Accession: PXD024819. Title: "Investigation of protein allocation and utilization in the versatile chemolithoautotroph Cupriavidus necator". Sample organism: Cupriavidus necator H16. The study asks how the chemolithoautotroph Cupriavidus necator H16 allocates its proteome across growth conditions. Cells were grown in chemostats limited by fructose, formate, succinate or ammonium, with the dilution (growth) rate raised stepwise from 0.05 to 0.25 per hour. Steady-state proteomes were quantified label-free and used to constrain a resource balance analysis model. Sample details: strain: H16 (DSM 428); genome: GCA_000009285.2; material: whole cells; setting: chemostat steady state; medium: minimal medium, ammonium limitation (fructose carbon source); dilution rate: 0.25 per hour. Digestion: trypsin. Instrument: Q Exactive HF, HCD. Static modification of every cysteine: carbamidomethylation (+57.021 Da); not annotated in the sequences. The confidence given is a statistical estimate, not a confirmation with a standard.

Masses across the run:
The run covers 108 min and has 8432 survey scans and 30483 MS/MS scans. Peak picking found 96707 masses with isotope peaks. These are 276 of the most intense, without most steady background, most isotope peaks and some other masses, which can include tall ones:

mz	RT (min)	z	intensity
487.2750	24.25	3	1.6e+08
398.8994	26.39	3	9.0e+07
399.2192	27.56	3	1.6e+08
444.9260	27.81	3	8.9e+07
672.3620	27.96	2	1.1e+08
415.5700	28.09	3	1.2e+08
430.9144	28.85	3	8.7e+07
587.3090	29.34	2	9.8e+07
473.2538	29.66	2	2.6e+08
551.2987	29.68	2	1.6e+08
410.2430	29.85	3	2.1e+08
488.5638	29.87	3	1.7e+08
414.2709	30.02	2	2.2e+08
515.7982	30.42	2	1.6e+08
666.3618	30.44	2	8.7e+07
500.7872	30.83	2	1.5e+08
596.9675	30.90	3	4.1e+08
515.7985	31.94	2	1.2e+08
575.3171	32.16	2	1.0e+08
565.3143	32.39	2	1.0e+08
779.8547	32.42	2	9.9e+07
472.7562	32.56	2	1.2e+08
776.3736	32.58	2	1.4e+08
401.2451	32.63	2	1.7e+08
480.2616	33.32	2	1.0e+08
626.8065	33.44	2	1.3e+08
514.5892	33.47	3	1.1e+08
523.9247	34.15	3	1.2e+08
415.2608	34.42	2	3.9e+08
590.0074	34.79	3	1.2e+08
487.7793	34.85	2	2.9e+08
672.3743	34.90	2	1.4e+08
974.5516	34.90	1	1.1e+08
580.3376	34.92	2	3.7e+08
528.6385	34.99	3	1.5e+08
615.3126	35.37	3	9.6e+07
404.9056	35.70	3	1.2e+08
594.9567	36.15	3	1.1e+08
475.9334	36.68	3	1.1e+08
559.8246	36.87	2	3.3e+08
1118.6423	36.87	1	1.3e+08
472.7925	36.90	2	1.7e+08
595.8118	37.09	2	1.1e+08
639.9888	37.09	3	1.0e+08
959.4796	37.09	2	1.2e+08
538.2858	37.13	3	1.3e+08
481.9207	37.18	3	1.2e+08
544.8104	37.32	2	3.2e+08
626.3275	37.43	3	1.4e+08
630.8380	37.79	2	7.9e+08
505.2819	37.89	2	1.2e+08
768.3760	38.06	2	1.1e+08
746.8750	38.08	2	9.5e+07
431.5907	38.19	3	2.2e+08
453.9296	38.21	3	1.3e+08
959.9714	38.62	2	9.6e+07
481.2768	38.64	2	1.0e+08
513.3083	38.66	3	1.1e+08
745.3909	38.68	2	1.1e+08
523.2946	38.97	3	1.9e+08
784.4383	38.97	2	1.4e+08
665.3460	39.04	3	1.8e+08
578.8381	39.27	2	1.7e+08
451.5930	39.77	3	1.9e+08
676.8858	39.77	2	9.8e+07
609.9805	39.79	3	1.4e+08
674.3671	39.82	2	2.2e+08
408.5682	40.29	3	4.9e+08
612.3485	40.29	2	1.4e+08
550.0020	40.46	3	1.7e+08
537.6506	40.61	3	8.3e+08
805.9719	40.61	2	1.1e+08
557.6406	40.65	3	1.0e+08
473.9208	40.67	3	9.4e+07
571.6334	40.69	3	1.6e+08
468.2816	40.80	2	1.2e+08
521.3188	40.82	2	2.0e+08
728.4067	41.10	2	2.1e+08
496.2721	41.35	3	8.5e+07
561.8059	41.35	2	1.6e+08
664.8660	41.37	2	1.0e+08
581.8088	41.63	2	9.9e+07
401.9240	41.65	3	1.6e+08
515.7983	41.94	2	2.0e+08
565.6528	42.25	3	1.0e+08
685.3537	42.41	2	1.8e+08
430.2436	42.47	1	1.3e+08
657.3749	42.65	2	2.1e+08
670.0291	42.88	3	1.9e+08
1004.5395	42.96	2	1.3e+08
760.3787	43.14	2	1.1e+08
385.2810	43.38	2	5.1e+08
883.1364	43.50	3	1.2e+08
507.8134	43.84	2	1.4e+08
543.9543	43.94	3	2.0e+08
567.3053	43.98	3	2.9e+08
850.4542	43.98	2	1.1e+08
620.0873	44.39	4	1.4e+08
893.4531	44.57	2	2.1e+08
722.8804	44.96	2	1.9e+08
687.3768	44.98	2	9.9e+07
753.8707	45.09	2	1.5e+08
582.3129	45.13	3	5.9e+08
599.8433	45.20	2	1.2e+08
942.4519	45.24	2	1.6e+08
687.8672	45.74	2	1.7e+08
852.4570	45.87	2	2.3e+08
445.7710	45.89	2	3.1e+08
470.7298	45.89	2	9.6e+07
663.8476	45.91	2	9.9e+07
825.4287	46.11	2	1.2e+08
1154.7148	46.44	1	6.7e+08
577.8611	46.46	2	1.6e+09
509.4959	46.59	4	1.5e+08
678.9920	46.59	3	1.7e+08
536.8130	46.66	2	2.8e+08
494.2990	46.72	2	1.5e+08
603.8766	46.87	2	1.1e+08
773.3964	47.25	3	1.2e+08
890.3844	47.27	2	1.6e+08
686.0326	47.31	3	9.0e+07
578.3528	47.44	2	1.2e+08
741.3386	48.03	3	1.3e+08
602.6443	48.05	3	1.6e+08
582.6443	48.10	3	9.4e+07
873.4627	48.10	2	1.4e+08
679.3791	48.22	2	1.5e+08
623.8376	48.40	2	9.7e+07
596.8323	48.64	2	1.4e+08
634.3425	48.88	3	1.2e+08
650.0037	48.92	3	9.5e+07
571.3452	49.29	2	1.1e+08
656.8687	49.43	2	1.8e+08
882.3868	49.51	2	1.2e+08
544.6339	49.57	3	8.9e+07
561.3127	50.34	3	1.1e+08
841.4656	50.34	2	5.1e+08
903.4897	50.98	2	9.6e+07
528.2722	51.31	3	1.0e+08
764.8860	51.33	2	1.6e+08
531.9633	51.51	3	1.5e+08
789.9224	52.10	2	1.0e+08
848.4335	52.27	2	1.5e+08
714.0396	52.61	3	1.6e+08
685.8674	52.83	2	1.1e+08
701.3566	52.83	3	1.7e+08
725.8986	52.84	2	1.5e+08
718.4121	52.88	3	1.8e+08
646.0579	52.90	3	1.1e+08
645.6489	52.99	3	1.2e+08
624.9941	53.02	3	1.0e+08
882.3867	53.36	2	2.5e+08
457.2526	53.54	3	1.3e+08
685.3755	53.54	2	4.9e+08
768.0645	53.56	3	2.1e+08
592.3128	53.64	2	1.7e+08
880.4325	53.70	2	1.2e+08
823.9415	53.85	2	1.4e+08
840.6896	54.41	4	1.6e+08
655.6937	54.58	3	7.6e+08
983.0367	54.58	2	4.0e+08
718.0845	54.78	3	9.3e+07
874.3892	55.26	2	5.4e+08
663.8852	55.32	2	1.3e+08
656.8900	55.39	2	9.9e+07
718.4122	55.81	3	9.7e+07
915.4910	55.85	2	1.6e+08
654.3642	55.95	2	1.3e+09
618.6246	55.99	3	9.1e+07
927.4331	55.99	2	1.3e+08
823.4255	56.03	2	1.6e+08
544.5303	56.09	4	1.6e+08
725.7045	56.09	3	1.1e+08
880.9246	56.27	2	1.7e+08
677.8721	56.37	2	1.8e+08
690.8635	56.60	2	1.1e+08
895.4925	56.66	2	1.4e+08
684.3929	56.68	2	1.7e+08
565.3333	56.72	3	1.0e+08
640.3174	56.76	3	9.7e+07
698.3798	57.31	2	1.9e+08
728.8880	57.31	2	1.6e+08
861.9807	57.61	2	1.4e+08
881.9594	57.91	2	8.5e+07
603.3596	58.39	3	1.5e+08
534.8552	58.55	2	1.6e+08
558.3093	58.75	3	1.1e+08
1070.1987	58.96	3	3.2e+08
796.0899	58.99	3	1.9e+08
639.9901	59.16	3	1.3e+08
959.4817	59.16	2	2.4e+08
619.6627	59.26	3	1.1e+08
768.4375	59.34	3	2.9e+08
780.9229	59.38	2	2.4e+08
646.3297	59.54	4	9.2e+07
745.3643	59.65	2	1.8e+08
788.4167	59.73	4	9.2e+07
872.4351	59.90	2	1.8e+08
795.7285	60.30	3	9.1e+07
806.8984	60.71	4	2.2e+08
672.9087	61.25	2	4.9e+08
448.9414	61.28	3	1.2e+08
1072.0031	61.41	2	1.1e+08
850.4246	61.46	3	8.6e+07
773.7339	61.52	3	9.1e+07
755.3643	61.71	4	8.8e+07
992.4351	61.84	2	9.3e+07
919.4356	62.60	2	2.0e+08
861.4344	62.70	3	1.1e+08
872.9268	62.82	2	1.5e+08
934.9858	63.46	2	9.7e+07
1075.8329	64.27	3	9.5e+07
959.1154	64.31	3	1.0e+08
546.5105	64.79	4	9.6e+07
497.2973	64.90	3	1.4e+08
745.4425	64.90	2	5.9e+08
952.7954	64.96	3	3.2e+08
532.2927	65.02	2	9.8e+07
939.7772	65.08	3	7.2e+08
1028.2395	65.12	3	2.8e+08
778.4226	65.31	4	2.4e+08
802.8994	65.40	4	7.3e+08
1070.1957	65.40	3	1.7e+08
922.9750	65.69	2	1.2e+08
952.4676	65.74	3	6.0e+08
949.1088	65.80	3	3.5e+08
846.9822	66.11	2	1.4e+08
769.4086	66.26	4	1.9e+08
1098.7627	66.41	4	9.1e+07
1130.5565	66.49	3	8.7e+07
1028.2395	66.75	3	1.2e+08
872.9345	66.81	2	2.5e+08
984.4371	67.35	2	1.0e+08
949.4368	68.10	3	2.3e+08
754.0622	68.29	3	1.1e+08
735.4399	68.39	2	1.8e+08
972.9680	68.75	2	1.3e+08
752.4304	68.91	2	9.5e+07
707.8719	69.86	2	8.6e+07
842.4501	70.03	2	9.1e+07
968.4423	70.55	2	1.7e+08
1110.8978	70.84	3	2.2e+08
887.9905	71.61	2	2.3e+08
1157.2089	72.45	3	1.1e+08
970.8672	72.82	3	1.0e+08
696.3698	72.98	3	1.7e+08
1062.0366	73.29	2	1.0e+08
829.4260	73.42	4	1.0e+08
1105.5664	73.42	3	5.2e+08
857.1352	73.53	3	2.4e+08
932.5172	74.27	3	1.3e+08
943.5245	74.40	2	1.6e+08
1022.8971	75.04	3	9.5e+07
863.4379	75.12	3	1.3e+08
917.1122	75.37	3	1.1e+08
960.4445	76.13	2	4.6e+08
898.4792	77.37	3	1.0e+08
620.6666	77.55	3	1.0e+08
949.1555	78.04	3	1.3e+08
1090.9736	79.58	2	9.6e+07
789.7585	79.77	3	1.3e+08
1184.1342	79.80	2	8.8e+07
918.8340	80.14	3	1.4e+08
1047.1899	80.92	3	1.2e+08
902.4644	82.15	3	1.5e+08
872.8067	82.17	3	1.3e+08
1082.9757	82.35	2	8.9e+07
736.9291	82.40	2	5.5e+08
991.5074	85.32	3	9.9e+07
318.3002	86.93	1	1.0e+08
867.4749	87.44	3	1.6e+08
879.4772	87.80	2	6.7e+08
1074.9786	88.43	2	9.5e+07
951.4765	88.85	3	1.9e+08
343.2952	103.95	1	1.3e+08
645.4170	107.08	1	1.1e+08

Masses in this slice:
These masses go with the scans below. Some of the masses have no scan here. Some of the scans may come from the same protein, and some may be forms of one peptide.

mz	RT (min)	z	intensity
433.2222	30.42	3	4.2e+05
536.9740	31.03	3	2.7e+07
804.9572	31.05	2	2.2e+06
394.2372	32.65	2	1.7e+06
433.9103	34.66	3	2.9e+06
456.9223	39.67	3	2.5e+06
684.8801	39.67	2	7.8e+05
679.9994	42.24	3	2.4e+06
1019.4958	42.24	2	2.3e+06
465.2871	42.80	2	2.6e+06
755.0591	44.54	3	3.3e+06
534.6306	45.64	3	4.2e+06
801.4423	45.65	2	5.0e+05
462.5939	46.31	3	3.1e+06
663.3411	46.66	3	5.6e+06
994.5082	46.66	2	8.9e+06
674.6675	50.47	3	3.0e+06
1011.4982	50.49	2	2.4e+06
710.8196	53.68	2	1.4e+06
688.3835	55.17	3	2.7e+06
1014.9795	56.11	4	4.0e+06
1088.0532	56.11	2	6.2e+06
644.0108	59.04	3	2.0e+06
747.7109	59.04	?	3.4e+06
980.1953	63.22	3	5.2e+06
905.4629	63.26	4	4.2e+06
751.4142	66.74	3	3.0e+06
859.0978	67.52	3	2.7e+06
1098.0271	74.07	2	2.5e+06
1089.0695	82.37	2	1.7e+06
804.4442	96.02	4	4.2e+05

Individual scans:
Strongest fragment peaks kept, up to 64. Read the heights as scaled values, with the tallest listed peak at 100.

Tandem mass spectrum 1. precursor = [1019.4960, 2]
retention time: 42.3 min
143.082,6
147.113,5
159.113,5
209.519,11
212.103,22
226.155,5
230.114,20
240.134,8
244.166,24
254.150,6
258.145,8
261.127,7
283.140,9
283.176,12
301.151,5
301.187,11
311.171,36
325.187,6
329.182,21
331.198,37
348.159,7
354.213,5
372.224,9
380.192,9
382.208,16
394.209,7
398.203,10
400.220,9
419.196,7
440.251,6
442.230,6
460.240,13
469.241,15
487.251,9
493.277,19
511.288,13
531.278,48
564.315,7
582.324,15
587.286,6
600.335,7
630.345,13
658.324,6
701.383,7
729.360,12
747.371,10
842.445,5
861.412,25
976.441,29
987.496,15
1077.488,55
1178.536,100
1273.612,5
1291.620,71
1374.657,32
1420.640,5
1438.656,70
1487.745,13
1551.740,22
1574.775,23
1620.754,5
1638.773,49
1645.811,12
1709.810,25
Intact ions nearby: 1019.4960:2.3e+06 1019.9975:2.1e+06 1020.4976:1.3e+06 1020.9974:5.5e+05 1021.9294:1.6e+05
Rank 1: AASVASLM[Oxidation]LTTDCAVAESPK
Reliability: 99%
Matched peaks: 143.082 b2, 147.113 y1, 212.103 b3-H2O, 226.155 y2-H2O, 230.114 b3, 240.134 internal-ASV-H2O, 244.166 y2, 258.145 internal-ASV, 261.127 internal-LM[Oxidation], 301.187 a4, 311.171 b4-H2O, 329.182 b4, 331.198 y3, 348.159 internal-SLM[Oxidation], 372.224 a5, 382.208 b5-H2O, 400.220 b5, 419.196 internal-ASLM[Oxidation], 442.230 y4-H2O, 460.240 y4, 469.241 b6-H2O, 487.251 b6, 531.278 y5, 582.324 b7-H2O, 600.335 b7, 630.345 y6, 701.383 y7, 729.360 b8-H2O, 747.371 b8, 842.445 b9-H2O, 861.412 y8, 976.441 y9, 987.496 parent-CH4SO^2, 1077.488 y10, 1178.536 y11, 1273.612 y12-H2O, 1291.620 y12, 1374.657 y13-CH4SO, 1420.640 y13-H2O, 1438.656 y13, 1487.745 y14-CH4SO, 1551.740 y14, 1574.775 y15-CH4SO, 1620.754 y15-H2O, 1638.773 y15, 1645.811 y16-CH4SO, 1709.810 y16

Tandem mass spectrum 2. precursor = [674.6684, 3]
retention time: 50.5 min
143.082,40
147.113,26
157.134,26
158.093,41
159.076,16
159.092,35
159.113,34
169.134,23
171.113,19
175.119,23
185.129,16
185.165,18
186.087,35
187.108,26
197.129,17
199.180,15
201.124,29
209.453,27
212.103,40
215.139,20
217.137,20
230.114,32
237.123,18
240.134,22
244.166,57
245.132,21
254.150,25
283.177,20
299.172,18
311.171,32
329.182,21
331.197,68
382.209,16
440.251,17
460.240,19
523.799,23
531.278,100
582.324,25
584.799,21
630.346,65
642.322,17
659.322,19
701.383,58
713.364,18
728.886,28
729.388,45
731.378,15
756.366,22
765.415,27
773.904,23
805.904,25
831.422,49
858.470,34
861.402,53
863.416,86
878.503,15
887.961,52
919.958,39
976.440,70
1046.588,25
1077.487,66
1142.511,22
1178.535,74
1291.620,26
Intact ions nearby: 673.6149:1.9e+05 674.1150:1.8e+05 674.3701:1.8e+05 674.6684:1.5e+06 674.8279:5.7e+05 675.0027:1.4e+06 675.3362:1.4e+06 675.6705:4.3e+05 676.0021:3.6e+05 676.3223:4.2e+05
Against scan 1, this peptide measures about 15.99 Da lighter. Recurring here: that scan's y4, y5, y6, y7, y9, y10, y11 and y12. Shifted by that mass: that scan's b8 to 731.378.
Rank 1: AASVASLMLTTDCAVAESPK
Reliability: 99%
Matched peaks: 143.082 b2, 147.113 y1, 159.076 internal-AS, 159.113 internal-SV-CO, 171.113 internal-VA, 187.108 internal-SV, 197.129 internal-LT-H2O, 201.124 internal-SL, 212.103 b3-H2O, 215.139 internal-LT, 217.137 internal-LM-CO, 230.114 b3, 244.166 y2, 245.132 internal-LM, 311.171 b4-H2O, 329.182 b4, 331.197 y3, 382.209 b5-H2O, 460.240 y4, 531.278 y5, 582.324 b7-H2O, 630.346 y6, 701.383 y7, 713.364 b8-H2O, 731.378 b8, 976.440 y9, 1077.487 y10, 1178.535 y11, 1291.620 y12

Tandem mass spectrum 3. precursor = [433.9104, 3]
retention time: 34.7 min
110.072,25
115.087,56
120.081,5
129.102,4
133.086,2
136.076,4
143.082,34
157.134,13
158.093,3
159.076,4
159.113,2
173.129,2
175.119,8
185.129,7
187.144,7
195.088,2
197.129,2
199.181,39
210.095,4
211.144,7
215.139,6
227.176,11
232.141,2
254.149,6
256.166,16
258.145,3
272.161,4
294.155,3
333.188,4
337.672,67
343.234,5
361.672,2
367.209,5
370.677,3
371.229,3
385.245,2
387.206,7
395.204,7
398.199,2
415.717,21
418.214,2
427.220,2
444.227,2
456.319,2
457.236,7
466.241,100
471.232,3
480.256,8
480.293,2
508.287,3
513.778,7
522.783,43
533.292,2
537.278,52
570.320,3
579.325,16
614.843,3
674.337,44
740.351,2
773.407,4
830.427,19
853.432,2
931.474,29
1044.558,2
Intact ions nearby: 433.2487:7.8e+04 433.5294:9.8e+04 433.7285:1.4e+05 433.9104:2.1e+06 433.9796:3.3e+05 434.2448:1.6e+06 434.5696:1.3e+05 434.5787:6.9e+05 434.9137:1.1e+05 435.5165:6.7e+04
Rank 1: AALITGVHGFTGR
Reliability: 99%
Matched peaks: 110.072 H immonium, 115.087 a2, 120.081 F immonium, 143.082 b2, 157.134 internal-AL-CO, 158.093 y1-NH3, 159.076 internal-TG, 175.119 y1, 185.129 internal-AL, 187.144 internal-IT-CO, 195.088 internal-HG, 197.129 internal-IT-H2O, 199.181 internal-LI-CO, 215.139 internal-IT, 227.176 internal-LI, 232.141 y2, 254.149 internal-ITG-H2O, 256.166 b3, 258.145 internal-TGV, 272.161 internal-ITG, 294.155 internal-GVH, 333.188 y3, 337.672 y6^2, 371.229 internal-ITGV, 385.245 internal-LITG, 387.206 y7^2, 395.204 internal-TGVH, 415.717 y8^2, 457.236 y9-H2O^2, 466.241 y9^2, 480.256 y4, 513.778 y10-H2O^2, 522.783 y10^2, 537.278 y5, 570.320 y11-H2O^2, 579.325 y11^2, 614.843 y12^2, 674.337 y6, 773.407 y7, 830.427 y8, 931.474 y9, 1044.558 y10

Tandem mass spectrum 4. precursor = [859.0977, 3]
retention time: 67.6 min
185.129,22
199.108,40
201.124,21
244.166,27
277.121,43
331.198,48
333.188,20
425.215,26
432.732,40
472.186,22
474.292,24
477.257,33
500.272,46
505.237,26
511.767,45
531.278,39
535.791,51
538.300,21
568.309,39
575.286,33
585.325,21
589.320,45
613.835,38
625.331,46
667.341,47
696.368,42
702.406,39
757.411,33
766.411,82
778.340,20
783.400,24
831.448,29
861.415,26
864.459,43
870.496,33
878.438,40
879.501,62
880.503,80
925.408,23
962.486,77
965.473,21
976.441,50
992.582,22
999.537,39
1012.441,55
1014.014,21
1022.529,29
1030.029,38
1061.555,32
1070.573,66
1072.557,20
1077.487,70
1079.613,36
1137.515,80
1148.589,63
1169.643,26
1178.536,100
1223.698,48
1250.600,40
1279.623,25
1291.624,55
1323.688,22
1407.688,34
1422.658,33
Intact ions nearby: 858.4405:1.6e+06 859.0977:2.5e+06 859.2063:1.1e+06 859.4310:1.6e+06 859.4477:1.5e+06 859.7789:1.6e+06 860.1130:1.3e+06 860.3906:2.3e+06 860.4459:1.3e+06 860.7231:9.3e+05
Rank 1: [Delta:H(2)C(2)]-TALQNAASVASLMLTTDCAVAESPK
Reliability: 40%
Matched peaks: 199.108 b2, 244.166 y2, 331.198 y3, 531.278 y5, 625.331 b6, 696.368 b7, 783.400 b8, 861.415 y8, 864.459 b9-H2O, 976.441 y9, 1022.529 b11-H2O, 1077.487 y10, 1178.536 y11, 1291.624 y12, 1422.658 y13

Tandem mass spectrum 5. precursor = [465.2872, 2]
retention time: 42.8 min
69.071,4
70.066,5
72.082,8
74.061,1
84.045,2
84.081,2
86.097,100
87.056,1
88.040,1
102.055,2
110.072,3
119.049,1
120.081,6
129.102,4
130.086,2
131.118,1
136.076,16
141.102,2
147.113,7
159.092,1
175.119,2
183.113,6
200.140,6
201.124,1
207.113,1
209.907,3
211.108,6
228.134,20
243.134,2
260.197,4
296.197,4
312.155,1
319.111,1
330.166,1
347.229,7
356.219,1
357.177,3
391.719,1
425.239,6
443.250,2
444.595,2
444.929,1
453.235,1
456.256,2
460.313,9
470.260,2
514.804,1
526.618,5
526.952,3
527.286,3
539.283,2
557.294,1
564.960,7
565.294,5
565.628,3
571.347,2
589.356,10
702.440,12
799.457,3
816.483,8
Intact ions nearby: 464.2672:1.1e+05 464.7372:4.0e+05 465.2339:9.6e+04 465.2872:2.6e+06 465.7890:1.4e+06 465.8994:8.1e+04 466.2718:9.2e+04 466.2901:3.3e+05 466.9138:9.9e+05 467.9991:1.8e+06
Rank 1: INIELSIK
Reliability: 99%
Matched peaks: 84.045 E-H2O immonium, 84.081 K-NH3 immonium, 86.097 L/I immonium, 87.056 N immonium, 102.055 E immonium, 129.102 y1-H2O, 130.086 y1-NH3, 147.113 y1, 183.113 internal-LS-H2O, 200.140 a2, 201.124 internal-LS, 211.108 b2-NH3, 228.134 b2, 243.134 internal-IE, 260.197 y2, 312.155 internal-ELS-H2O, 330.166 internal-ELS, 347.229 y3, 356.219 internal-IEL, 357.177 internal-NIE, 443.250 internal-IELS, 453.235 b4-NH3, 460.313 y4, 470.260 b4, 571.347 y5-H2O, 589.356 y5, 702.440 y6, 799.457 y7-NH3, 816.483 y7

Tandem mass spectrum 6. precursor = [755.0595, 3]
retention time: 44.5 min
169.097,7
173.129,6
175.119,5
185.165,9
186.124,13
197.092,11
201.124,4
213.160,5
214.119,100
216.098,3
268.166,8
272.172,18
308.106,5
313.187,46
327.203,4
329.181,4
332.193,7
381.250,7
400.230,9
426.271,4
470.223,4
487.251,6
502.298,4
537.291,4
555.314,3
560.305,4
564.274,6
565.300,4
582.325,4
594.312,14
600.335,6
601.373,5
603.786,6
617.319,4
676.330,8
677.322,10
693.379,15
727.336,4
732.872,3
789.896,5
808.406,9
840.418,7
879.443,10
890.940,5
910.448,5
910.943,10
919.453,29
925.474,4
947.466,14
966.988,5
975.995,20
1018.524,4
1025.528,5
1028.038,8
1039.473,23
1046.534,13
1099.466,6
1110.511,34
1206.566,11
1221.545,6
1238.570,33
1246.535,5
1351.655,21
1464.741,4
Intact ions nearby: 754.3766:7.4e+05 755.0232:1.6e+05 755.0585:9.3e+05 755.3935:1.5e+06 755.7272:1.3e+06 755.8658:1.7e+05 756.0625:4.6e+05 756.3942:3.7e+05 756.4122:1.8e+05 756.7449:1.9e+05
Rank 1: VNVLGTTNLLQACADVGHQPR
Reliability: 99%
Matched peaks: 175.119 y1, 185.165 internal-VL-CO, 186.124 a2, 197.092 b2-NH3, 213.160 internal-VL, 214.119 b2, 216.098 internal-TN, 272.172 y2, 313.187 b3, 327.203 internal-NVL, 329.181 internal-TNL, 400.230 y3, 426.271 b4, 537.291 y4, 594.312 y5, 676.330 y12^2, 693.379 y6, 732.872 y13^2, 789.896 y14^2, 808.406 y7, 840.418 y15^2, 879.443 y8, 890.940 y16^2, 910.448 y17-H2O^2, 910.943 y17-NH3^2, 919.453 y17^2, 966.988 y18-H2O^2, 975.995 y18^2, 1025.528 y19^2, 1039.473 y9, 1110.511 y10, 1221.545 y11-NH3, 1238.570 y11, 1351.655 y12, 1464.741 y13

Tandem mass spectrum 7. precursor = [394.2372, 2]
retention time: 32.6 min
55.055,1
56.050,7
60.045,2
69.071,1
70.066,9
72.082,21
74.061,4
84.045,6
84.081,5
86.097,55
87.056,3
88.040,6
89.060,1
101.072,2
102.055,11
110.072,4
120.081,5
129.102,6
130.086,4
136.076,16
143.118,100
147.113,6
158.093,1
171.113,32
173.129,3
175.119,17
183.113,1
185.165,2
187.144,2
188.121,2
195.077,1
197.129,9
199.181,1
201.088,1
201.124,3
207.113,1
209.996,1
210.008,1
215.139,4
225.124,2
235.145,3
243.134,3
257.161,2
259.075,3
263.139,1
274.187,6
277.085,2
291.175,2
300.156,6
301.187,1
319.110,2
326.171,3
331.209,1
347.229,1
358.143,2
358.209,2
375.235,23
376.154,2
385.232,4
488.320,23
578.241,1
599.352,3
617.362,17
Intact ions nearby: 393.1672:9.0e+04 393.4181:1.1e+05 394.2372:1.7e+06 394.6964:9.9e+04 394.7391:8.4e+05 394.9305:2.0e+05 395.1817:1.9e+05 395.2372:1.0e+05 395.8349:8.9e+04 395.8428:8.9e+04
Rank 1: GLEITVR
Reliability: 98%
Matched peaks: 72.082 V immonium, 74.061 T immonium, 84.045 E-H2O immonium, 86.097 L/I immonium, 102.055 E immonium, 143.118 a2, 158.093 y1-NH3, 171.113 b2, 173.129 internal-TV-CO, 175.119 y1, 183.113 internal-TV-H2O, 187.144 internal-IT-CO, 197.129 internal-IT-H2O, 201.124 internal-TV, 215.139 internal-IT, 225.124 internal-LE-H2O, 243.134 internal-LE, 257.161 y2-NH3, 274.187 y2, 300.156 b3, 358.209 y3-NH3, 375.235 y3, 385.232 parent-H2O^2, 488.320 y4, 599.352 y5-H2O, 617.362 y5

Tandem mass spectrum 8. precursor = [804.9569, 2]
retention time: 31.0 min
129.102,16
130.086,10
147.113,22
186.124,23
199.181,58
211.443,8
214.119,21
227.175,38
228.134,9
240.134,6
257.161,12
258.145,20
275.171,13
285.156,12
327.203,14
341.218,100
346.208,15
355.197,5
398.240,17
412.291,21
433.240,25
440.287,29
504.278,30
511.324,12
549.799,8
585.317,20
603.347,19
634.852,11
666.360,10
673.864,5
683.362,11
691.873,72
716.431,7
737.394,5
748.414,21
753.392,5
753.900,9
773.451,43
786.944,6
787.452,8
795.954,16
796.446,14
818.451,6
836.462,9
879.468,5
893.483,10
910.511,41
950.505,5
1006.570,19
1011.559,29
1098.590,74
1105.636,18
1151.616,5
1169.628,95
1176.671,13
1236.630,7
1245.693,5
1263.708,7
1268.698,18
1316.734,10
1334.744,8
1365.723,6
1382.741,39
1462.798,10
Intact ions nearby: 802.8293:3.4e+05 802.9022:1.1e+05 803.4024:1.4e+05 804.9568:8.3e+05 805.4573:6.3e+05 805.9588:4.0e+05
Rank 1: IINVASTHGLVASAQK
Reliability: 99%
Matched peaks: 129.102 y1-H2O, 130.086 y1-NH3, 147.113 y1, 186.124 internal-NV-CO, 199.181 a2, 214.119 internal-NV, 227.175 b2, 228.134 internal-IN, 257.161 y2-H2O, 258.145 y2-NH3, 275.171 y2, 285.156 internal-NVA, 327.203 internal-INV, 341.218 b3, 346.208 y3, 398.240 internal-INVA, 412.291 a4, 433.240 y4, 440.287 b4, 504.278 y5, 511.324 b5, 549.799 y11^2, 585.317 y12^2, 603.347 y6, 634.852 y13^2, 683.362 y14-NH3^2, 691.873 y14^2, 716.431 y7, 748.414 y15^2, 773.451 y8, 795.954 parent-H2O^2, 796.446 parent-NH3^2, 818.451 b8-H2O, 836.462 b8, 893.483 b9, 910.511 y9, 1006.570 b10, 1011.559 y10, 1098.590 y11, 1105.636 b11, 1151.616 y12-H2O, 1169.628 y12, 1176.671 b12, 1245.693 b13-H2O, 1263.708 b13, 1268.698 y13, 1316.734 b14-H2O, 1334.744 b14, 1365.723 y14-NH3, 1382.741 y14, 1462.798 b15

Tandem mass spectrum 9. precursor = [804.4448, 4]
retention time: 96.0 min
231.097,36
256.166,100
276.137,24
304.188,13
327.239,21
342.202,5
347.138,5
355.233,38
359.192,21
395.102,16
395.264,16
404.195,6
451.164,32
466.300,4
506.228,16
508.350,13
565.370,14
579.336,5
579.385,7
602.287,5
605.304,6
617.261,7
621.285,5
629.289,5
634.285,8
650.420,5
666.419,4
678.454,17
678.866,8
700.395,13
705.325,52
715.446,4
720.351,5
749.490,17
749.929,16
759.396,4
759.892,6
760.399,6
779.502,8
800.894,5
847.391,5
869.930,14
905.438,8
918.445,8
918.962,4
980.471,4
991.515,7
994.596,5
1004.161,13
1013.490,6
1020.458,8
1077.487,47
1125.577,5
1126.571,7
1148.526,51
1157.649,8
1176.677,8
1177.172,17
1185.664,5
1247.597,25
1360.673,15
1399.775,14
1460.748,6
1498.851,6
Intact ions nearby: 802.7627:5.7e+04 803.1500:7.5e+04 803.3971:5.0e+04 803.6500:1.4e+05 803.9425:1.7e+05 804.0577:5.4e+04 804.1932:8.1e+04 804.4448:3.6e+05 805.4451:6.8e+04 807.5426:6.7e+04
Rank 1: no reliable match

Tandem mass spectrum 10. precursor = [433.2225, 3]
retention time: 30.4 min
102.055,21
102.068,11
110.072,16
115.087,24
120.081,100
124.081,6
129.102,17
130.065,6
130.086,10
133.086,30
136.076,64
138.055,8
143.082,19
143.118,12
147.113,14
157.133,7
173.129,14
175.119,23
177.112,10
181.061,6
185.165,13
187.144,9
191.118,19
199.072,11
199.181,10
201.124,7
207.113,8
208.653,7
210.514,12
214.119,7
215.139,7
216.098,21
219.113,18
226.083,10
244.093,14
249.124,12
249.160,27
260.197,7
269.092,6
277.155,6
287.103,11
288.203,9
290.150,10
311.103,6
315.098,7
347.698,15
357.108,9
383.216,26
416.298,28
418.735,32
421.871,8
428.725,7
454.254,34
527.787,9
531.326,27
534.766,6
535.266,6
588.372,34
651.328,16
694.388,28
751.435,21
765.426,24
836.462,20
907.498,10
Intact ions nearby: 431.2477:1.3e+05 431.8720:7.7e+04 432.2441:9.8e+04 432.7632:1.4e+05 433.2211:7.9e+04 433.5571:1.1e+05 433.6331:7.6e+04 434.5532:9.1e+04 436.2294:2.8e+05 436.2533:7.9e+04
Rank 1: NEFAAAYDLRK
Reliability: 99%
Matched peaks: 102.055 E immonium, 115.087 internal-AA-CO, 120.081 F immonium, 129.102 y1-H2O, 130.086 y1-NH3, 136.076 Y immonium, 143.082 internal-AA, 147.113 y1, 191.118 internal-FA-CO, 208.653 y3^2, 214.119 internal-AAA, 216.098 a2, 219.113 internal-FA, 226.083 b2-H2O, 244.093 b2, 290.150 internal-FAA, 347.698 y5^2, 383.216 y6^2, 416.298 y3, 418.735 y7^2, 454.254 y8^2, 527.787 y9^2, 531.326 y4, 694.388 y5, 765.426 y6, 836.462 y7, 907.498 y8

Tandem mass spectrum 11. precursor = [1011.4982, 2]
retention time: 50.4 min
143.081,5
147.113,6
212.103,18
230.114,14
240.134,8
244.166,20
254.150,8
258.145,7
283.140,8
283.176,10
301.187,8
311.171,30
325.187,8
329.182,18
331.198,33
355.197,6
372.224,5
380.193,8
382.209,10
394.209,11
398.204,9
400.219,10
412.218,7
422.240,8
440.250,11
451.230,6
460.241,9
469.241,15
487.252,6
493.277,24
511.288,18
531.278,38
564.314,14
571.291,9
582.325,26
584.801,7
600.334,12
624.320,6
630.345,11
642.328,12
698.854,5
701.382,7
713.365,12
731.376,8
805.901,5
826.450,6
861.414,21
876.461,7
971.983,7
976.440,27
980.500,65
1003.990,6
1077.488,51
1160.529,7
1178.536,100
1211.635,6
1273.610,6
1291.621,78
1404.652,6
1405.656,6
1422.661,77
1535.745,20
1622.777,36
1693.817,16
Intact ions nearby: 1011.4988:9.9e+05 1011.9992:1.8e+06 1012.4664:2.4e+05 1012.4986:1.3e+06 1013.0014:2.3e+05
The same neutral mass as scan 2, at another charge and at about the same time. Shared peaks include scan 2's y4, y5, y6, y7, y9, y10, y11 and y12.
Rank 1: AASVASLMLTTDCAVAESPK
Reliability: 99%
Matched peaks: 143.081 b2, 147.113 y1, 212.103 b3-H2O, 230.114 b3, 240.134 internal-ASV-H2O, 244.166 y2, 258.145 internal-ASV, 301.187 a4, 311.171 b4-H2O, 329.182 b4, 331.198 y3, 372.224 a5, 382.209 b5-H2O, 400.219 b5, 460.241 y4, 469.241 b6-H2O, 487.252 b6, 531.278 y5, 582.325 b7-H2O, 600.334 b7, 630.345 y6, 701.382 y7, 713.365 b8-H2O, 731.376 b8, 826.450 b9-H2O, 861.414 y8, 976.440 y9, 1077.488 y10, 1160.529 y11-H2O, 1178.536 y11, 1273.610 y12-H2O, 1291.621 y12, 1404.652 y13-H2O, 1405.656 y13-H2O+i, 1422.661 y13, 1535.745 y14, 1622.777 y15, 1693.817 y16

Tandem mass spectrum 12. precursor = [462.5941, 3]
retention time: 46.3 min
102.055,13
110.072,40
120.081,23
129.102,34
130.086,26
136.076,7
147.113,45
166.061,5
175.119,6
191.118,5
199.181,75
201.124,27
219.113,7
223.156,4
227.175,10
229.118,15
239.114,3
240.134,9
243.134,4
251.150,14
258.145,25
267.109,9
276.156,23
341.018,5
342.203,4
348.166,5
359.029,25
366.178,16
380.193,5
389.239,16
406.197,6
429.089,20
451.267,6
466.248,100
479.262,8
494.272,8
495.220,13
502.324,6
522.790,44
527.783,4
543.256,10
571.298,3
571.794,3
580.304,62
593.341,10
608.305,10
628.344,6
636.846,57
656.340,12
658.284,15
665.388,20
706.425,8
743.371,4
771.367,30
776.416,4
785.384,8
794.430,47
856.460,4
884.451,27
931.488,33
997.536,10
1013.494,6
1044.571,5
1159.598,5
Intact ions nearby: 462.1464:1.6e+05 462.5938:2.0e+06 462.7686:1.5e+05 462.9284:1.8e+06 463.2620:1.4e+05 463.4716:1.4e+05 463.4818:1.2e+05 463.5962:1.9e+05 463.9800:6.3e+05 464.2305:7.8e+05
Rank 1: IIDIHEYLLEK
Reliability: 99%
Matched peaks: 102.055 E immonium, 110.072 H immonium, 129.102 y1-H2O, 130.086 y1-NH3, 136.076 Y immonium, 147.113 y1, 199.181 a2, 201.124 internal-ID-CO, 223.156 internal-IH-CO, 227.175 b2, 229.118 internal-ID, 239.114 internal-HE-CO, 243.134 internal-LE, 251.150 internal-IH, 258.145 y2-H2O, 267.109 internal-HE, 276.156 y2, 342.203 b3, 366.178 internal-DIH, 380.193 internal-IHE, 389.239 y3, 406.197 internal-EYL, 466.248 y7^2, 479.262 internal-IDIH, 495.220 internal-DIHE, 502.324 y4, 522.790 y8^2, 543.256 internal-IHEY, 571.298 y9-H2O^2, 571.794 y9-NH3^2, 580.304 y9^2, 636.846 y10^2, 665.388 y5, 776.416 y6-H2O, 794.430 y6, 856.460 a7, 884.451 b7, 931.488 y7, 997.536 b8, 1044.571 y8, 1159.598 y9

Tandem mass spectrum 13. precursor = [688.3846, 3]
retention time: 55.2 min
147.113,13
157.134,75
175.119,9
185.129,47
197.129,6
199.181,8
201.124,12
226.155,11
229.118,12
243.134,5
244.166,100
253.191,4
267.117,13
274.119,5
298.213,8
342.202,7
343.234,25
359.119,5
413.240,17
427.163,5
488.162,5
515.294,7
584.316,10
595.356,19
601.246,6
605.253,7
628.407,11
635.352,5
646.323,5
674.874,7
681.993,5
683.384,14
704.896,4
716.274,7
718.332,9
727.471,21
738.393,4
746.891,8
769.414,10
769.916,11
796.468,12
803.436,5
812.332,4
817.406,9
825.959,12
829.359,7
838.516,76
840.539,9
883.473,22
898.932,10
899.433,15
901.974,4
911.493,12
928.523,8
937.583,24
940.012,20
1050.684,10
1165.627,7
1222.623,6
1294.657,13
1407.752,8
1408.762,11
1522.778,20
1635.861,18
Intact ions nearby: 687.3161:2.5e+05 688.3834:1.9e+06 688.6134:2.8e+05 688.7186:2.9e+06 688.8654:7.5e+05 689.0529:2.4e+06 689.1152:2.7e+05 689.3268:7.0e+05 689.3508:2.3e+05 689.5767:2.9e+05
Rank 1: ALLDIEDNEIVPIIRDPK
Reliability: 99%
Matched peaks: 147.113 y1, 157.134 a2, 185.129 b2, 197.129 internal-VP, 201.124 internal-LD-CO, 226.155 y2-H2O, 229.118 internal-LD, 243.134 internal-IE, 244.166 y2, 298.213 b3, 342.202 internal-LLD, 359.119 internal-EDN, 413.240 b4, 488.162 internal-EDNE, 515.294 y4, 595.356 internal-PIIRD, 704.896 y12^2, 769.414 y13^2, 769.916 y13^2+i, 825.959 y14^2, 838.516 y7, 883.473 y15^2, 901.974 b16-NH3^2, 937.583 y8, 940.012 y16^2

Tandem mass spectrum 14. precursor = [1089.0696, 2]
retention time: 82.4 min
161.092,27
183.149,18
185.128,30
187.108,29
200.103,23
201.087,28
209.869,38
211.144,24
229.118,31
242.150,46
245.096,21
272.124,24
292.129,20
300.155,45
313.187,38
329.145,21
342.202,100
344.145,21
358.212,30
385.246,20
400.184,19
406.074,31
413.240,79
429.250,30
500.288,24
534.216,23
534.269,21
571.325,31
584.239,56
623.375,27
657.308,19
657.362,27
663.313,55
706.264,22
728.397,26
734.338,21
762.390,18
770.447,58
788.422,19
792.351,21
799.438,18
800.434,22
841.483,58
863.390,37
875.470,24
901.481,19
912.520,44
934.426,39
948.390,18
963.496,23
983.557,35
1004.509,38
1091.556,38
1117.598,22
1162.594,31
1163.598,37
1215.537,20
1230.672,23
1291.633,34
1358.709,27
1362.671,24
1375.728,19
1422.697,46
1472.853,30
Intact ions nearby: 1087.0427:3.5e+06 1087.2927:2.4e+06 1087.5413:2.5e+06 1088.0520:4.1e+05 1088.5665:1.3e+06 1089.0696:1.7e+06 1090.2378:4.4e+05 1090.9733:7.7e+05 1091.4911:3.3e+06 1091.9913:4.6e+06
Rank 1: LDLAPLFAAATQYQAEAAGLAA picked at isotope +1
Reliability: 90%
Matched peaks: 161.092 y2, 200.103 internal-AAG, 229.118 b2, 242.150 internal-AGL, 272.124 internal-AEA, 300.155 internal-DLA, 313.187 y4-H2O, 329.145 internal-QAE, 342.202 b3, 358.212 internal-PLF, 385.246 a4, 400.184 internal-QAEA, 413.240 b4, 429.250 internal-APLF, 500.288 internal-PLFAA, 571.325 internal-PLFAAA, 623.375 b6, 770.447 b7, 841.483 b8, 912.520 b9, 983.557 b10, 1358.709 b13-NH3, 1375.728 b13

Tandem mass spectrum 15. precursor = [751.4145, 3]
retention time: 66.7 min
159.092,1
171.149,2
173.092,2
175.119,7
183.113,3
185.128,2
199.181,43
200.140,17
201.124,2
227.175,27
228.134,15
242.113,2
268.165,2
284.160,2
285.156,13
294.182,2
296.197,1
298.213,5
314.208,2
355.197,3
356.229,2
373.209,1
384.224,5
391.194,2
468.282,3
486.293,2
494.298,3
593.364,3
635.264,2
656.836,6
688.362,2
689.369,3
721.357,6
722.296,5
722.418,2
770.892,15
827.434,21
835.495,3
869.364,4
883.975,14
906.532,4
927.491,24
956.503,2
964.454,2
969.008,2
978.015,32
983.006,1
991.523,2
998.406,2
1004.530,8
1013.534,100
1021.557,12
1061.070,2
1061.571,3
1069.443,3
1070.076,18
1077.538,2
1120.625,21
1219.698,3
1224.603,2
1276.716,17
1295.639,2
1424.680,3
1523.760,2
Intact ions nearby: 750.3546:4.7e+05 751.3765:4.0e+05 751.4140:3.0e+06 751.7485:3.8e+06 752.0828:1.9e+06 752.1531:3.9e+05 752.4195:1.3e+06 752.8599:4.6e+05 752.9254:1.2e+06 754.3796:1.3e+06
Rank 1: ILATSLLVEAFLYEEQTRR
Reliability: 99%
Matched peaks: 173.092 internal-AT, 175.119 y1, 183.113 internal-SL-H2O, 185.128 internal-LA, 199.181 a2, 201.124 internal-SL, 227.175 b2, 296.197 internal-SLL-H2O, 298.213 b3, 314.208 internal-SLL, 373.209 internal-LATS, 468.282 b5-H2O, 486.293 b5, 656.836 y10^2, 689.369 y5, 721.357 y11^2, 770.892 y12^2, 827.434 y13^2, 883.975 y14^2, 927.491 y15^2, 964.454 y7-NH3, 969.008 y16-H2O^2, 978.015 y16^2, 1004.530 y17-H2O^2, 1013.534 y17^2, 1061.070 y18-H2O^2, 1061.571 y18-NH3^2, 1070.076 y18^2, 1077.538 y8-NH3, 1224.603 y9-NH3, 1295.639 y10-NH3, 1424.680 y11-NH3, 1523.760 y12-NH3

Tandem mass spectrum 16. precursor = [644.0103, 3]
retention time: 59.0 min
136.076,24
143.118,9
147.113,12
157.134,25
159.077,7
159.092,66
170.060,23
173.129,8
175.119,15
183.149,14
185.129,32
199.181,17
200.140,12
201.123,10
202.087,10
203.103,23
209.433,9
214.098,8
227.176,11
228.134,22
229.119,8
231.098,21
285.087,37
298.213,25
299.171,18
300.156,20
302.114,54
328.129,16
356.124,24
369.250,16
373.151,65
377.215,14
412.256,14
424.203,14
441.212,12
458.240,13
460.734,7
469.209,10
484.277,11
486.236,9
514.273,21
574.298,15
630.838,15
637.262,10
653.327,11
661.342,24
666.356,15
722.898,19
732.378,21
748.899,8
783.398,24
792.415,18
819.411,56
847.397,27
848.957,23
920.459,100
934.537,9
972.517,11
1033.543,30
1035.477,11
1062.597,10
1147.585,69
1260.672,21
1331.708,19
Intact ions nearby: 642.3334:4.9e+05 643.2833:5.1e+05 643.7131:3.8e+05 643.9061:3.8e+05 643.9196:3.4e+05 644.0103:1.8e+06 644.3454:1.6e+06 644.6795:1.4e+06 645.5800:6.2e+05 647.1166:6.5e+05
Rank 1: WDAIIAINLTSAFHTTR
Reliability: 99%
Matched peaks: 157.134 internal-AI-CO, 159.077 internal-SA, 159.092 W immonium, 175.119 y1, 185.129 internal-AI, 199.181 internal-II-CO, 200.140 internal-IN-CO, 203.103 internal-TT, 227.176 internal-II, 228.134 internal-IN, 298.213 internal-AII, 299.171 internal-AIN, 300.156 internal-DAI, 302.114 b2, 369.250 internal-AIIA, 373.151 b3, 377.215 y3, 412.256 internal-IAIN, 458.240 a4, 460.734 y8^2, 486.236 b4, 514.273 y4, 574.298 y10^2, 630.838 y11^2, 661.342 y5, 666.356 y12^2, 722.898 y13^2, 732.378 y6, 819.411 y7, 920.459 y8, 1033.543 y9, 1147.585 y10, 1260.672 y11, 1331.708 y12

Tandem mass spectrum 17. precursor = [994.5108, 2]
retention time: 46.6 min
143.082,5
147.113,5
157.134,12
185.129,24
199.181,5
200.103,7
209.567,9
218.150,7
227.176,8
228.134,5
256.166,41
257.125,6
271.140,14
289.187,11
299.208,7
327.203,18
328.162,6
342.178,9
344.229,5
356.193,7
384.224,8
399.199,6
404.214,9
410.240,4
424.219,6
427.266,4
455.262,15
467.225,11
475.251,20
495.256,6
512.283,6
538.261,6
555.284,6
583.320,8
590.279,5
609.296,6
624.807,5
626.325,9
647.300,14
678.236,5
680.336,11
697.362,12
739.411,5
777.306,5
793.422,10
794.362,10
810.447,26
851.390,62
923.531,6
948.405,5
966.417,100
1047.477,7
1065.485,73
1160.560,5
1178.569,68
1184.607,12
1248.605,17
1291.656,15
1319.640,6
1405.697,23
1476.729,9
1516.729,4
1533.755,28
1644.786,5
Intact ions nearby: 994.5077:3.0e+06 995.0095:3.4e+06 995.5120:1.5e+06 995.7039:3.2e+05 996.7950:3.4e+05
Rank 1: ALAAQGANIIVN[Deamidated]GFGDADAAK
Reliability: 99%
Matched peaks: 143.082 internal-AA, 147.113 y1, 157.134 a2, 185.129 b2, 199.181 internal-II-CO, 200.103 internal-AQ, 218.150 y2, 227.176 internal-II, 228.134 internal-NI, 256.166 b3, 257.125 internal-AQG, 271.140 internal-AAQ, 289.187 y3, 299.208 a4, 327.203 b4, 328.162 internal-AAQG, 356.193 internal-GANI, 384.224 internal-LAAQ, 404.214 y4, 427.266 a5, 455.262 b5, 475.251 y5, 495.256 b6-NH3, 512.283 b6, 583.320 b7, 590.279 y6, 647.300 y7, 680.336 b8-NH3, 697.362 b8, 793.422 b9-NH3, 794.362 y8, 810.447 b9, 851.390 y9, 923.531 b10, 948.405 y10-H2O, 966.417 y10, 1047.477 y11-H2O, 1065.485 y11, 1160.560 y12-H2O, 1178.569 y12, 1291.656 y13, 1405.697 y14, 1476.729 y15, 1516.729 y16-NH3, 1533.755 y16, 1644.786 y17-NH3

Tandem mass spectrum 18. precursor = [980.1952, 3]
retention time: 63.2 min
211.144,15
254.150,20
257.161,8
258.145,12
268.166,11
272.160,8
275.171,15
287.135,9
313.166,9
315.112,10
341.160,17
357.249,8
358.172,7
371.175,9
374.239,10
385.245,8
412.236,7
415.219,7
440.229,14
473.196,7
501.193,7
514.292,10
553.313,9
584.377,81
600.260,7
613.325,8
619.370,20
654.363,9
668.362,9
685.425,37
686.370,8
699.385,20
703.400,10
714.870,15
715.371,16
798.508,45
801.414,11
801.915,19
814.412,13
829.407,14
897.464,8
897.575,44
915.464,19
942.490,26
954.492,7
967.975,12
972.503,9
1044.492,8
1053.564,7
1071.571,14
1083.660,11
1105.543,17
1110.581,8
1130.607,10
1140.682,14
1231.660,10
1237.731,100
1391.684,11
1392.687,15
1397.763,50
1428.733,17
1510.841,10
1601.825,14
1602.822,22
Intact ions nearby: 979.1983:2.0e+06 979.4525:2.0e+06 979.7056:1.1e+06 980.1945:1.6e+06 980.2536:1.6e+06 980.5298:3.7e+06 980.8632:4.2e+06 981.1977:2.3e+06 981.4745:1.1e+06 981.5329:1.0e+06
Rank 1: VTALETAQTGVTANAICPGWVLTPLVQK
Reliability: 99%
Matched peaks: 211.144 internal-PL, 254.150 b3-H2O, 257.161 y2-H2O, 258.145 y2-NH3, 272.160 b3, 275.171 y2, 287.135 internal-QTG, 315.112 internal-CPG, 341.160 internal-PGW, 357.249 a4, 358.172 internal-AQTG, 371.175 internal-ICP, 374.239 y3, 385.245 b4, 415.219 internal-TALE, 440.229 internal-PGWV, 501.193 internal-CPGW, 514.292 b5, 553.313 internal-PGWVL, 584.377 y5, 619.370 y11^2, 654.363 internal-PGWVLT, 668.362 b7-H2O, 685.425 y6, 686.370 b7, 699.385 y12^2, 798.508 y7, 897.464 b9-H2O, 897.575 y8, 954.492 b10-H2O, 972.503 b10, 1053.564 b11-H2O, 1071.571 b11, 1083.660 y9, 1140.682 y10, 1237.731 y11, 1397.763 y12, 1428.733 b15, 1510.841 y13

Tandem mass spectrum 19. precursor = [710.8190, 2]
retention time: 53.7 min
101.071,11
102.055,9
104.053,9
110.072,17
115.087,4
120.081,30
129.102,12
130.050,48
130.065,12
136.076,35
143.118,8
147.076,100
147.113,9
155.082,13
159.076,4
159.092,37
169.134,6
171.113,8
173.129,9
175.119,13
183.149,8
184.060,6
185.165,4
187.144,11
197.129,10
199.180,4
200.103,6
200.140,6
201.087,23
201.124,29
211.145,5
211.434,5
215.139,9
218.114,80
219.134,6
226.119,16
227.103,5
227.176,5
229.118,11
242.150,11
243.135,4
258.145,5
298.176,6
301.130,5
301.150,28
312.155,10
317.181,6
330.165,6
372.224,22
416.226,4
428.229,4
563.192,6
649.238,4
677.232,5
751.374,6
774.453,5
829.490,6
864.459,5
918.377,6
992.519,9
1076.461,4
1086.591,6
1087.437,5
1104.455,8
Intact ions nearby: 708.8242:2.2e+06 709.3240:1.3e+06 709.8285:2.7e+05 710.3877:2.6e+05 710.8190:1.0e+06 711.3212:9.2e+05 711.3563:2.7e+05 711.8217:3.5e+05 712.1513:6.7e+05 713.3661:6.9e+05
Rank 1: GAIWNM[Oxidation]DGGWVAQ
Reliability: 99%
Matched peaks: 101.071 a2, 104.053 M immonium, 130.050 y1-NH3, 143.118 internal-VA-CO, 147.076 y1, 159.092 W immonium, 171.113 internal-VA, 200.103 y2-H2O, 201.087 y2-NH3, 218.114 y2, 242.150 b3, 301.130 internal-WN, 317.181 y3, 428.229 b4, 563.192 internal-WNM[Oxidation]D, 918.377 b9, 1076.461 a10, 1087.437 b10-NH3, 1104.455 b10

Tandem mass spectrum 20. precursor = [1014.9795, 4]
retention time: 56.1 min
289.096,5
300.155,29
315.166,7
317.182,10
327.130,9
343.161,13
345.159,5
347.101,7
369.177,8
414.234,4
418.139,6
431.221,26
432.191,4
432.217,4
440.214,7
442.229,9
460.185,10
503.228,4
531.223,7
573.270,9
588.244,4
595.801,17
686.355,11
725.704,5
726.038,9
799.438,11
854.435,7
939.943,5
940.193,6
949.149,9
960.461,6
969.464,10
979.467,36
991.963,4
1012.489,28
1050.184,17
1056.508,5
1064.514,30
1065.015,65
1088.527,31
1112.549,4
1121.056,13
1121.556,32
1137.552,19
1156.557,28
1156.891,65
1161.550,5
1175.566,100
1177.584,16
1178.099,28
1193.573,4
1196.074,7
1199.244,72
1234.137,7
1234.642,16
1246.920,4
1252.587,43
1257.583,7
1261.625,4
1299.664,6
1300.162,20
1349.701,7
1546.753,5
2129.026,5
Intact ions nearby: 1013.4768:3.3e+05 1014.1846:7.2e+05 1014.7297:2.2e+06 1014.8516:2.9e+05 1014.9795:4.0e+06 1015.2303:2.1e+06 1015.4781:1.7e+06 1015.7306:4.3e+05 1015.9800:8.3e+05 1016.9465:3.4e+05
Rank 1: DALCAGGFDIVGTCARPSESTSGEVVLDITDLEQCRR picked at isotope +2
Reliability: 90%
Matched peaks: 289.096 internal-QC, 300.155 b3, 345.159 internal-ALC, 418.139 internal-EQC, 431.221 y6^2, 432.191 a4, 460.185 b4, 503.228 a5, 531.223 b5, 588.244 b6, 595.801 y9^2, 960.461 y25^3, 979.467 y26^3, 1012.489 y27^3, 1050.184 y28^3, 1088.527 y29^3, 1137.552 y30^3, 1156.557 y31^3, 1156.891 y31^3+i, 1175.566 y32^3, 1196.074 y21^2, 1199.244 y33^3, 1252.587 y34^3

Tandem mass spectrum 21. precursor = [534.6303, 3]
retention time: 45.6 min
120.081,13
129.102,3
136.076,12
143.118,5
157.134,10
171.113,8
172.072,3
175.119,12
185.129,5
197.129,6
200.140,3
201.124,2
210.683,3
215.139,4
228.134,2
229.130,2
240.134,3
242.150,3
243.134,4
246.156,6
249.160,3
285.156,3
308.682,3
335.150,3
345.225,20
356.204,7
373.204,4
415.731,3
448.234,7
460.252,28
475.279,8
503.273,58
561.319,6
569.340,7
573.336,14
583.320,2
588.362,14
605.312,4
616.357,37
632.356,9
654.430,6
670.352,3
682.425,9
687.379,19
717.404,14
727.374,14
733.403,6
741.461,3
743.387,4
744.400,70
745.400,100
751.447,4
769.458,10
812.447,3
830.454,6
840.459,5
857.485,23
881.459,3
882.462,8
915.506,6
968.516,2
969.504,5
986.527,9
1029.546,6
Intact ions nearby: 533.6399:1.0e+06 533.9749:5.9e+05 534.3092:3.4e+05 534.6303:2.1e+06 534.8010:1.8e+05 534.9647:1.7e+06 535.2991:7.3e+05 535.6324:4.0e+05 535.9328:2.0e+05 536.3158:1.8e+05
Rank 1: RGAAFIELGNLDVAR
Reliability: 99%
Matched peaks: 120.081 F immonium, 143.118 internal-LG-CO, 171.113 internal-LG, 172.072 internal-GN, 175.119 y1, 200.140 internal-NL-CO, 228.134 internal-NL, 229.130 y2-NH3, 243.134 b5-H2O^2, 246.156 y2, 285.156 internal-LGN, 308.682 b6^2, 345.225 y3, 356.204 b4, 373.204 b7^2, 460.252 y4, 475.279 a5, 503.273 b5, 573.336 y5, 588.362 a6, 616.357 b6, 670.352 y6-NH3, 687.379 y6, 717.404 a7, 727.374 y7-NH3, 744.400 y7, 745.400 b7, 857.485 y8, 915.506 b9, 968.516 y9-H2O, 969.504 y9-NH3, 986.527 y9, 1029.546 b10
Another precursor seems to contribute: LREIGISPTALLCR (3+), giving 335.150 y2, 448.234 y3, 561.319 y4, 569.340 b5, 632.356 y5, 682.425 b6, 733.403 y6, 769.458 b7, 830.454 y7

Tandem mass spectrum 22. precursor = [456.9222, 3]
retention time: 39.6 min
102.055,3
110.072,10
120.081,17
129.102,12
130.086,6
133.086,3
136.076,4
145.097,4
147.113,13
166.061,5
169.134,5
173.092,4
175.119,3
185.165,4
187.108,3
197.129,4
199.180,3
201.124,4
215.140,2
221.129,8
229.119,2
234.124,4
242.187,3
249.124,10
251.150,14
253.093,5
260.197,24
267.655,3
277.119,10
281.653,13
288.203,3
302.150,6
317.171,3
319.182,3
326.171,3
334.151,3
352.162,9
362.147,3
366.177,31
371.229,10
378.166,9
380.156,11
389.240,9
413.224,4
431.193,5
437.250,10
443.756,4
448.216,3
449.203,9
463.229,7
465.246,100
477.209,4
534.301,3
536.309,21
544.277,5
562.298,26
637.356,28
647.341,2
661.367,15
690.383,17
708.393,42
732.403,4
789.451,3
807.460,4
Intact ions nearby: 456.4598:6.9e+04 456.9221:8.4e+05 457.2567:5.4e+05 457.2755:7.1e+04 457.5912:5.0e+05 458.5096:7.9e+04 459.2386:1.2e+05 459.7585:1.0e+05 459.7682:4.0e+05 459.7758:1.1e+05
Rank 1: IHDVPVATFELK
Reliability: 99%
Matched peaks: 102.055 E immonium, 110.072 H immonium, 120.081 F immonium, 129.102 y1-H2O, 130.086 y1-NH3, 145.097 internal-AT-CO, 147.113 y1, 169.134 internal-VP-CO, 173.092 internal-AT, 197.129 internal-VP, 221.129 internal-TF-CO, 242.187 y2-H2O, 249.124 internal-TF, 251.150 b2, 253.093 internal-HD, 260.197 y2, 277.119 internal-FE, 281.653 b5^2, 319.182 y5^2, 352.162 internal-HDV, 366.177 b3, 371.229 y3-H2O, 378.166 internal-TFE, 389.240 y3, 437.250 a4, 443.756 y8-H2O^2, 449.203 internal-ATFE, 465.246 b4, 534.301 a5, 536.309 y4, 562.298 b5, 637.356 y5, 661.367 b6, 690.383 y6-H2O, 708.393 y6, 732.403 b7, 789.451 y7-H2O, 807.460 y7

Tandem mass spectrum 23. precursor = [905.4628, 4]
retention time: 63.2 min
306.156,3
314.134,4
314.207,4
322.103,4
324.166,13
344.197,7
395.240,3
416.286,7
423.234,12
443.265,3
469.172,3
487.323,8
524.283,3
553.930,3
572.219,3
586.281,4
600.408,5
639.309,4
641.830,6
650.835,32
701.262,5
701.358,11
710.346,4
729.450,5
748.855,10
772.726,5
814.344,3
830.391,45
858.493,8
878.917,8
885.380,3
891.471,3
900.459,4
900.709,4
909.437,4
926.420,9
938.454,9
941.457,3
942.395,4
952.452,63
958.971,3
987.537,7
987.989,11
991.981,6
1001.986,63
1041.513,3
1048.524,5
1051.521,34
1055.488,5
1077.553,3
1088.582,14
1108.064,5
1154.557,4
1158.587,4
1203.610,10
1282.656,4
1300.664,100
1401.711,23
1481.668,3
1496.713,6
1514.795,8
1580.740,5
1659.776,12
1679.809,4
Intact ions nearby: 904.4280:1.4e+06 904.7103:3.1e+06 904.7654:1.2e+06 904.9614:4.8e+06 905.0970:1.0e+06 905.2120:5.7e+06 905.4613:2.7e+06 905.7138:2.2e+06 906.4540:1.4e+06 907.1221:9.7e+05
Rank 1: VSHVTDATDWRVEYPFVVLTPDTEEEIAGLVK picked at isotope +3
Reliability: 99%
Matched peaks: 306.156 b3-H2O, 314.134 internal-TPD, 314.207 internal-VLT, 324.166 b3, 344.197 internal-PFV, 395.240 a4, 416.286 y4, 423.234 b4, 443.265 internal-PFVV, 487.323 y5, 524.283 b5, 553.930 b14^3, 572.219 internal-PDTEE, 586.281 b15^3, 600.408 y6, 639.309 b6, 641.830 y12-H2O^2, 650.835 y12^2, 701.262 internal-PDTEEE, 701.358 y13^2, 710.346 b7, 729.450 y7, 748.855 b13^2, 772.726 b20^3, 830.391 b14^2, 858.493 y8, 878.917 b15^2, 900.459 parent-NH3^4, 900.709 parent-NH3^4+i, 926.420 b9, 952.452 b16^2, 987.537 y9, 1001.986 b17^2, 1051.521 b18^2, 1088.582 y10, 1108.064 b19^2, 1158.587 b20^2, 1203.610 y11, 1282.656 y12-H2O, 1300.664 y12, 1401.711 y13, 1496.713 b13, 1514.795 y14, 1659.776 b14

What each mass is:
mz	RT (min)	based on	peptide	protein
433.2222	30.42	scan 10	NEFAAAYDLRK	glpCD
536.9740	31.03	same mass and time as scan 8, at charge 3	IINVASTHGLVASAQK	hbdH1
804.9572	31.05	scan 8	IINVASTHGLVASAQK	hbdH1
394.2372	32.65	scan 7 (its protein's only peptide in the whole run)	GLEITVR	Outer membrane lipoprotein (Q0K6W9) (rests on one peptide)
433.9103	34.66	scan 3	AALITGVHGFTGR	NAD-dependent epimerase/dehydratase family protein (A0AAE5ZH79)
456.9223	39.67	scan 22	IHDVPVATFELK	glpCD
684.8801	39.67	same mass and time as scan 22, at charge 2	IHDVPVATFELK	glpCD
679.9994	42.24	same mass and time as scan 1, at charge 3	AASVASLM[Oxidation]LTTDCAVAESPK	groEL
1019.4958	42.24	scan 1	AASVASLM[Oxidation]LTTDCAVAESPK	groEL
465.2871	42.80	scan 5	INIELSIK	glpCD
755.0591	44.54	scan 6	VNVLGTTNLLQACADVGHQPR	NAD-dependent epimerase/dehydratase family protein (A0AAE5ZH79)
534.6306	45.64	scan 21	RGAAFIELGNLDVAR	NAD-dependent epimerase/dehydratase family protein (A0AAE5ZH79)
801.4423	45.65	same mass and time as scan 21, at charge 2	RGAAFIELGNLDVAR	NAD-dependent epimerase/dehydratase family protein (A0AAE5ZH79)
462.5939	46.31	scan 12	IIDIHEYLLEK	glpCD
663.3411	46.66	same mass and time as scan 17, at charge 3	ALAAQGANIIVN[Deamidated]GFGDADAAK	hbdH1
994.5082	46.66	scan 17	ALAAQGANIIVN[Deamidated]GFGDADAAK	hbdH1
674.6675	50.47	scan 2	AASVASLMLTTDCAVAESPK	groEL
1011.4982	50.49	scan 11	AASVASLMLTTDCAVAESPK	groEL
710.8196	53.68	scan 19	GAIWNM[Oxidation]DGGWVAQ	hbdH1
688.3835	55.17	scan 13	ALLDIEDNEIVPIIRDPK	glpCD
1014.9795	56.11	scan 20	DALCAGGFDIVGTCARPSESTSGEVVLDITDLEQCRR picked at isotope +2	NAD-dependent epimerase/dehydratase family protein (A0AAE5ZH79)
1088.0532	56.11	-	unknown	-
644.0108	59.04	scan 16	WDAIIAINLTSAFHTTR	hbdH1
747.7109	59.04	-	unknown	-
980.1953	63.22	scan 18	VTALETAQTGVTANAICPGWVLTPLVQK	hbdH1
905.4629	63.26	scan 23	VSHVTDATDWRVEYPFVVLTPDTEEEIAGLVK picked at isotope +3	glpCD
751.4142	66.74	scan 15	ILATSLLVEAFLYEEQTRR	glpCD
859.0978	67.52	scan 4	[Delta:H(2)C(2)]-TALQNAASVASLMLTTDCAVAESPK (only a guess)	groEL, if the peptide is right
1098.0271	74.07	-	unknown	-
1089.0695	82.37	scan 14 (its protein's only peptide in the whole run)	LDLAPLFAAATQYQAEAAGLAA picked at isotope +1	bioD (rests on one peptide)
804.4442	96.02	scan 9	unknown	-

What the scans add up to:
- Scans 3, 6, 20 and 21: 4 peptides of NAD-dependent epimerase/dehydratase family protein (E6A55_14785, A0AAE5ZH79). These scans cover residues 11-23, 27-63, 93-113 and 192-206 of its 302 residues.
- Scans 5, 10, 12, 13, 15, 22 and 23: 7 peptides of DUF3683 domain-containing protein (glpCD, Q0KEI0). These scans cover residues 144-154, 177-208, 348-359, 576-583, 881-899, 1035-1052 and 1164-1174 of its 1324 residues.
- Scans 8, 16, 17, 18 and 19: 5 peptides of D-beta-hydroxybutyrate dehydrogenase (hbdH1, Q9X6U2). These scans cover residues 23-43, 105-121, 135-150, 166-193 and 246-258 of its 258 residues.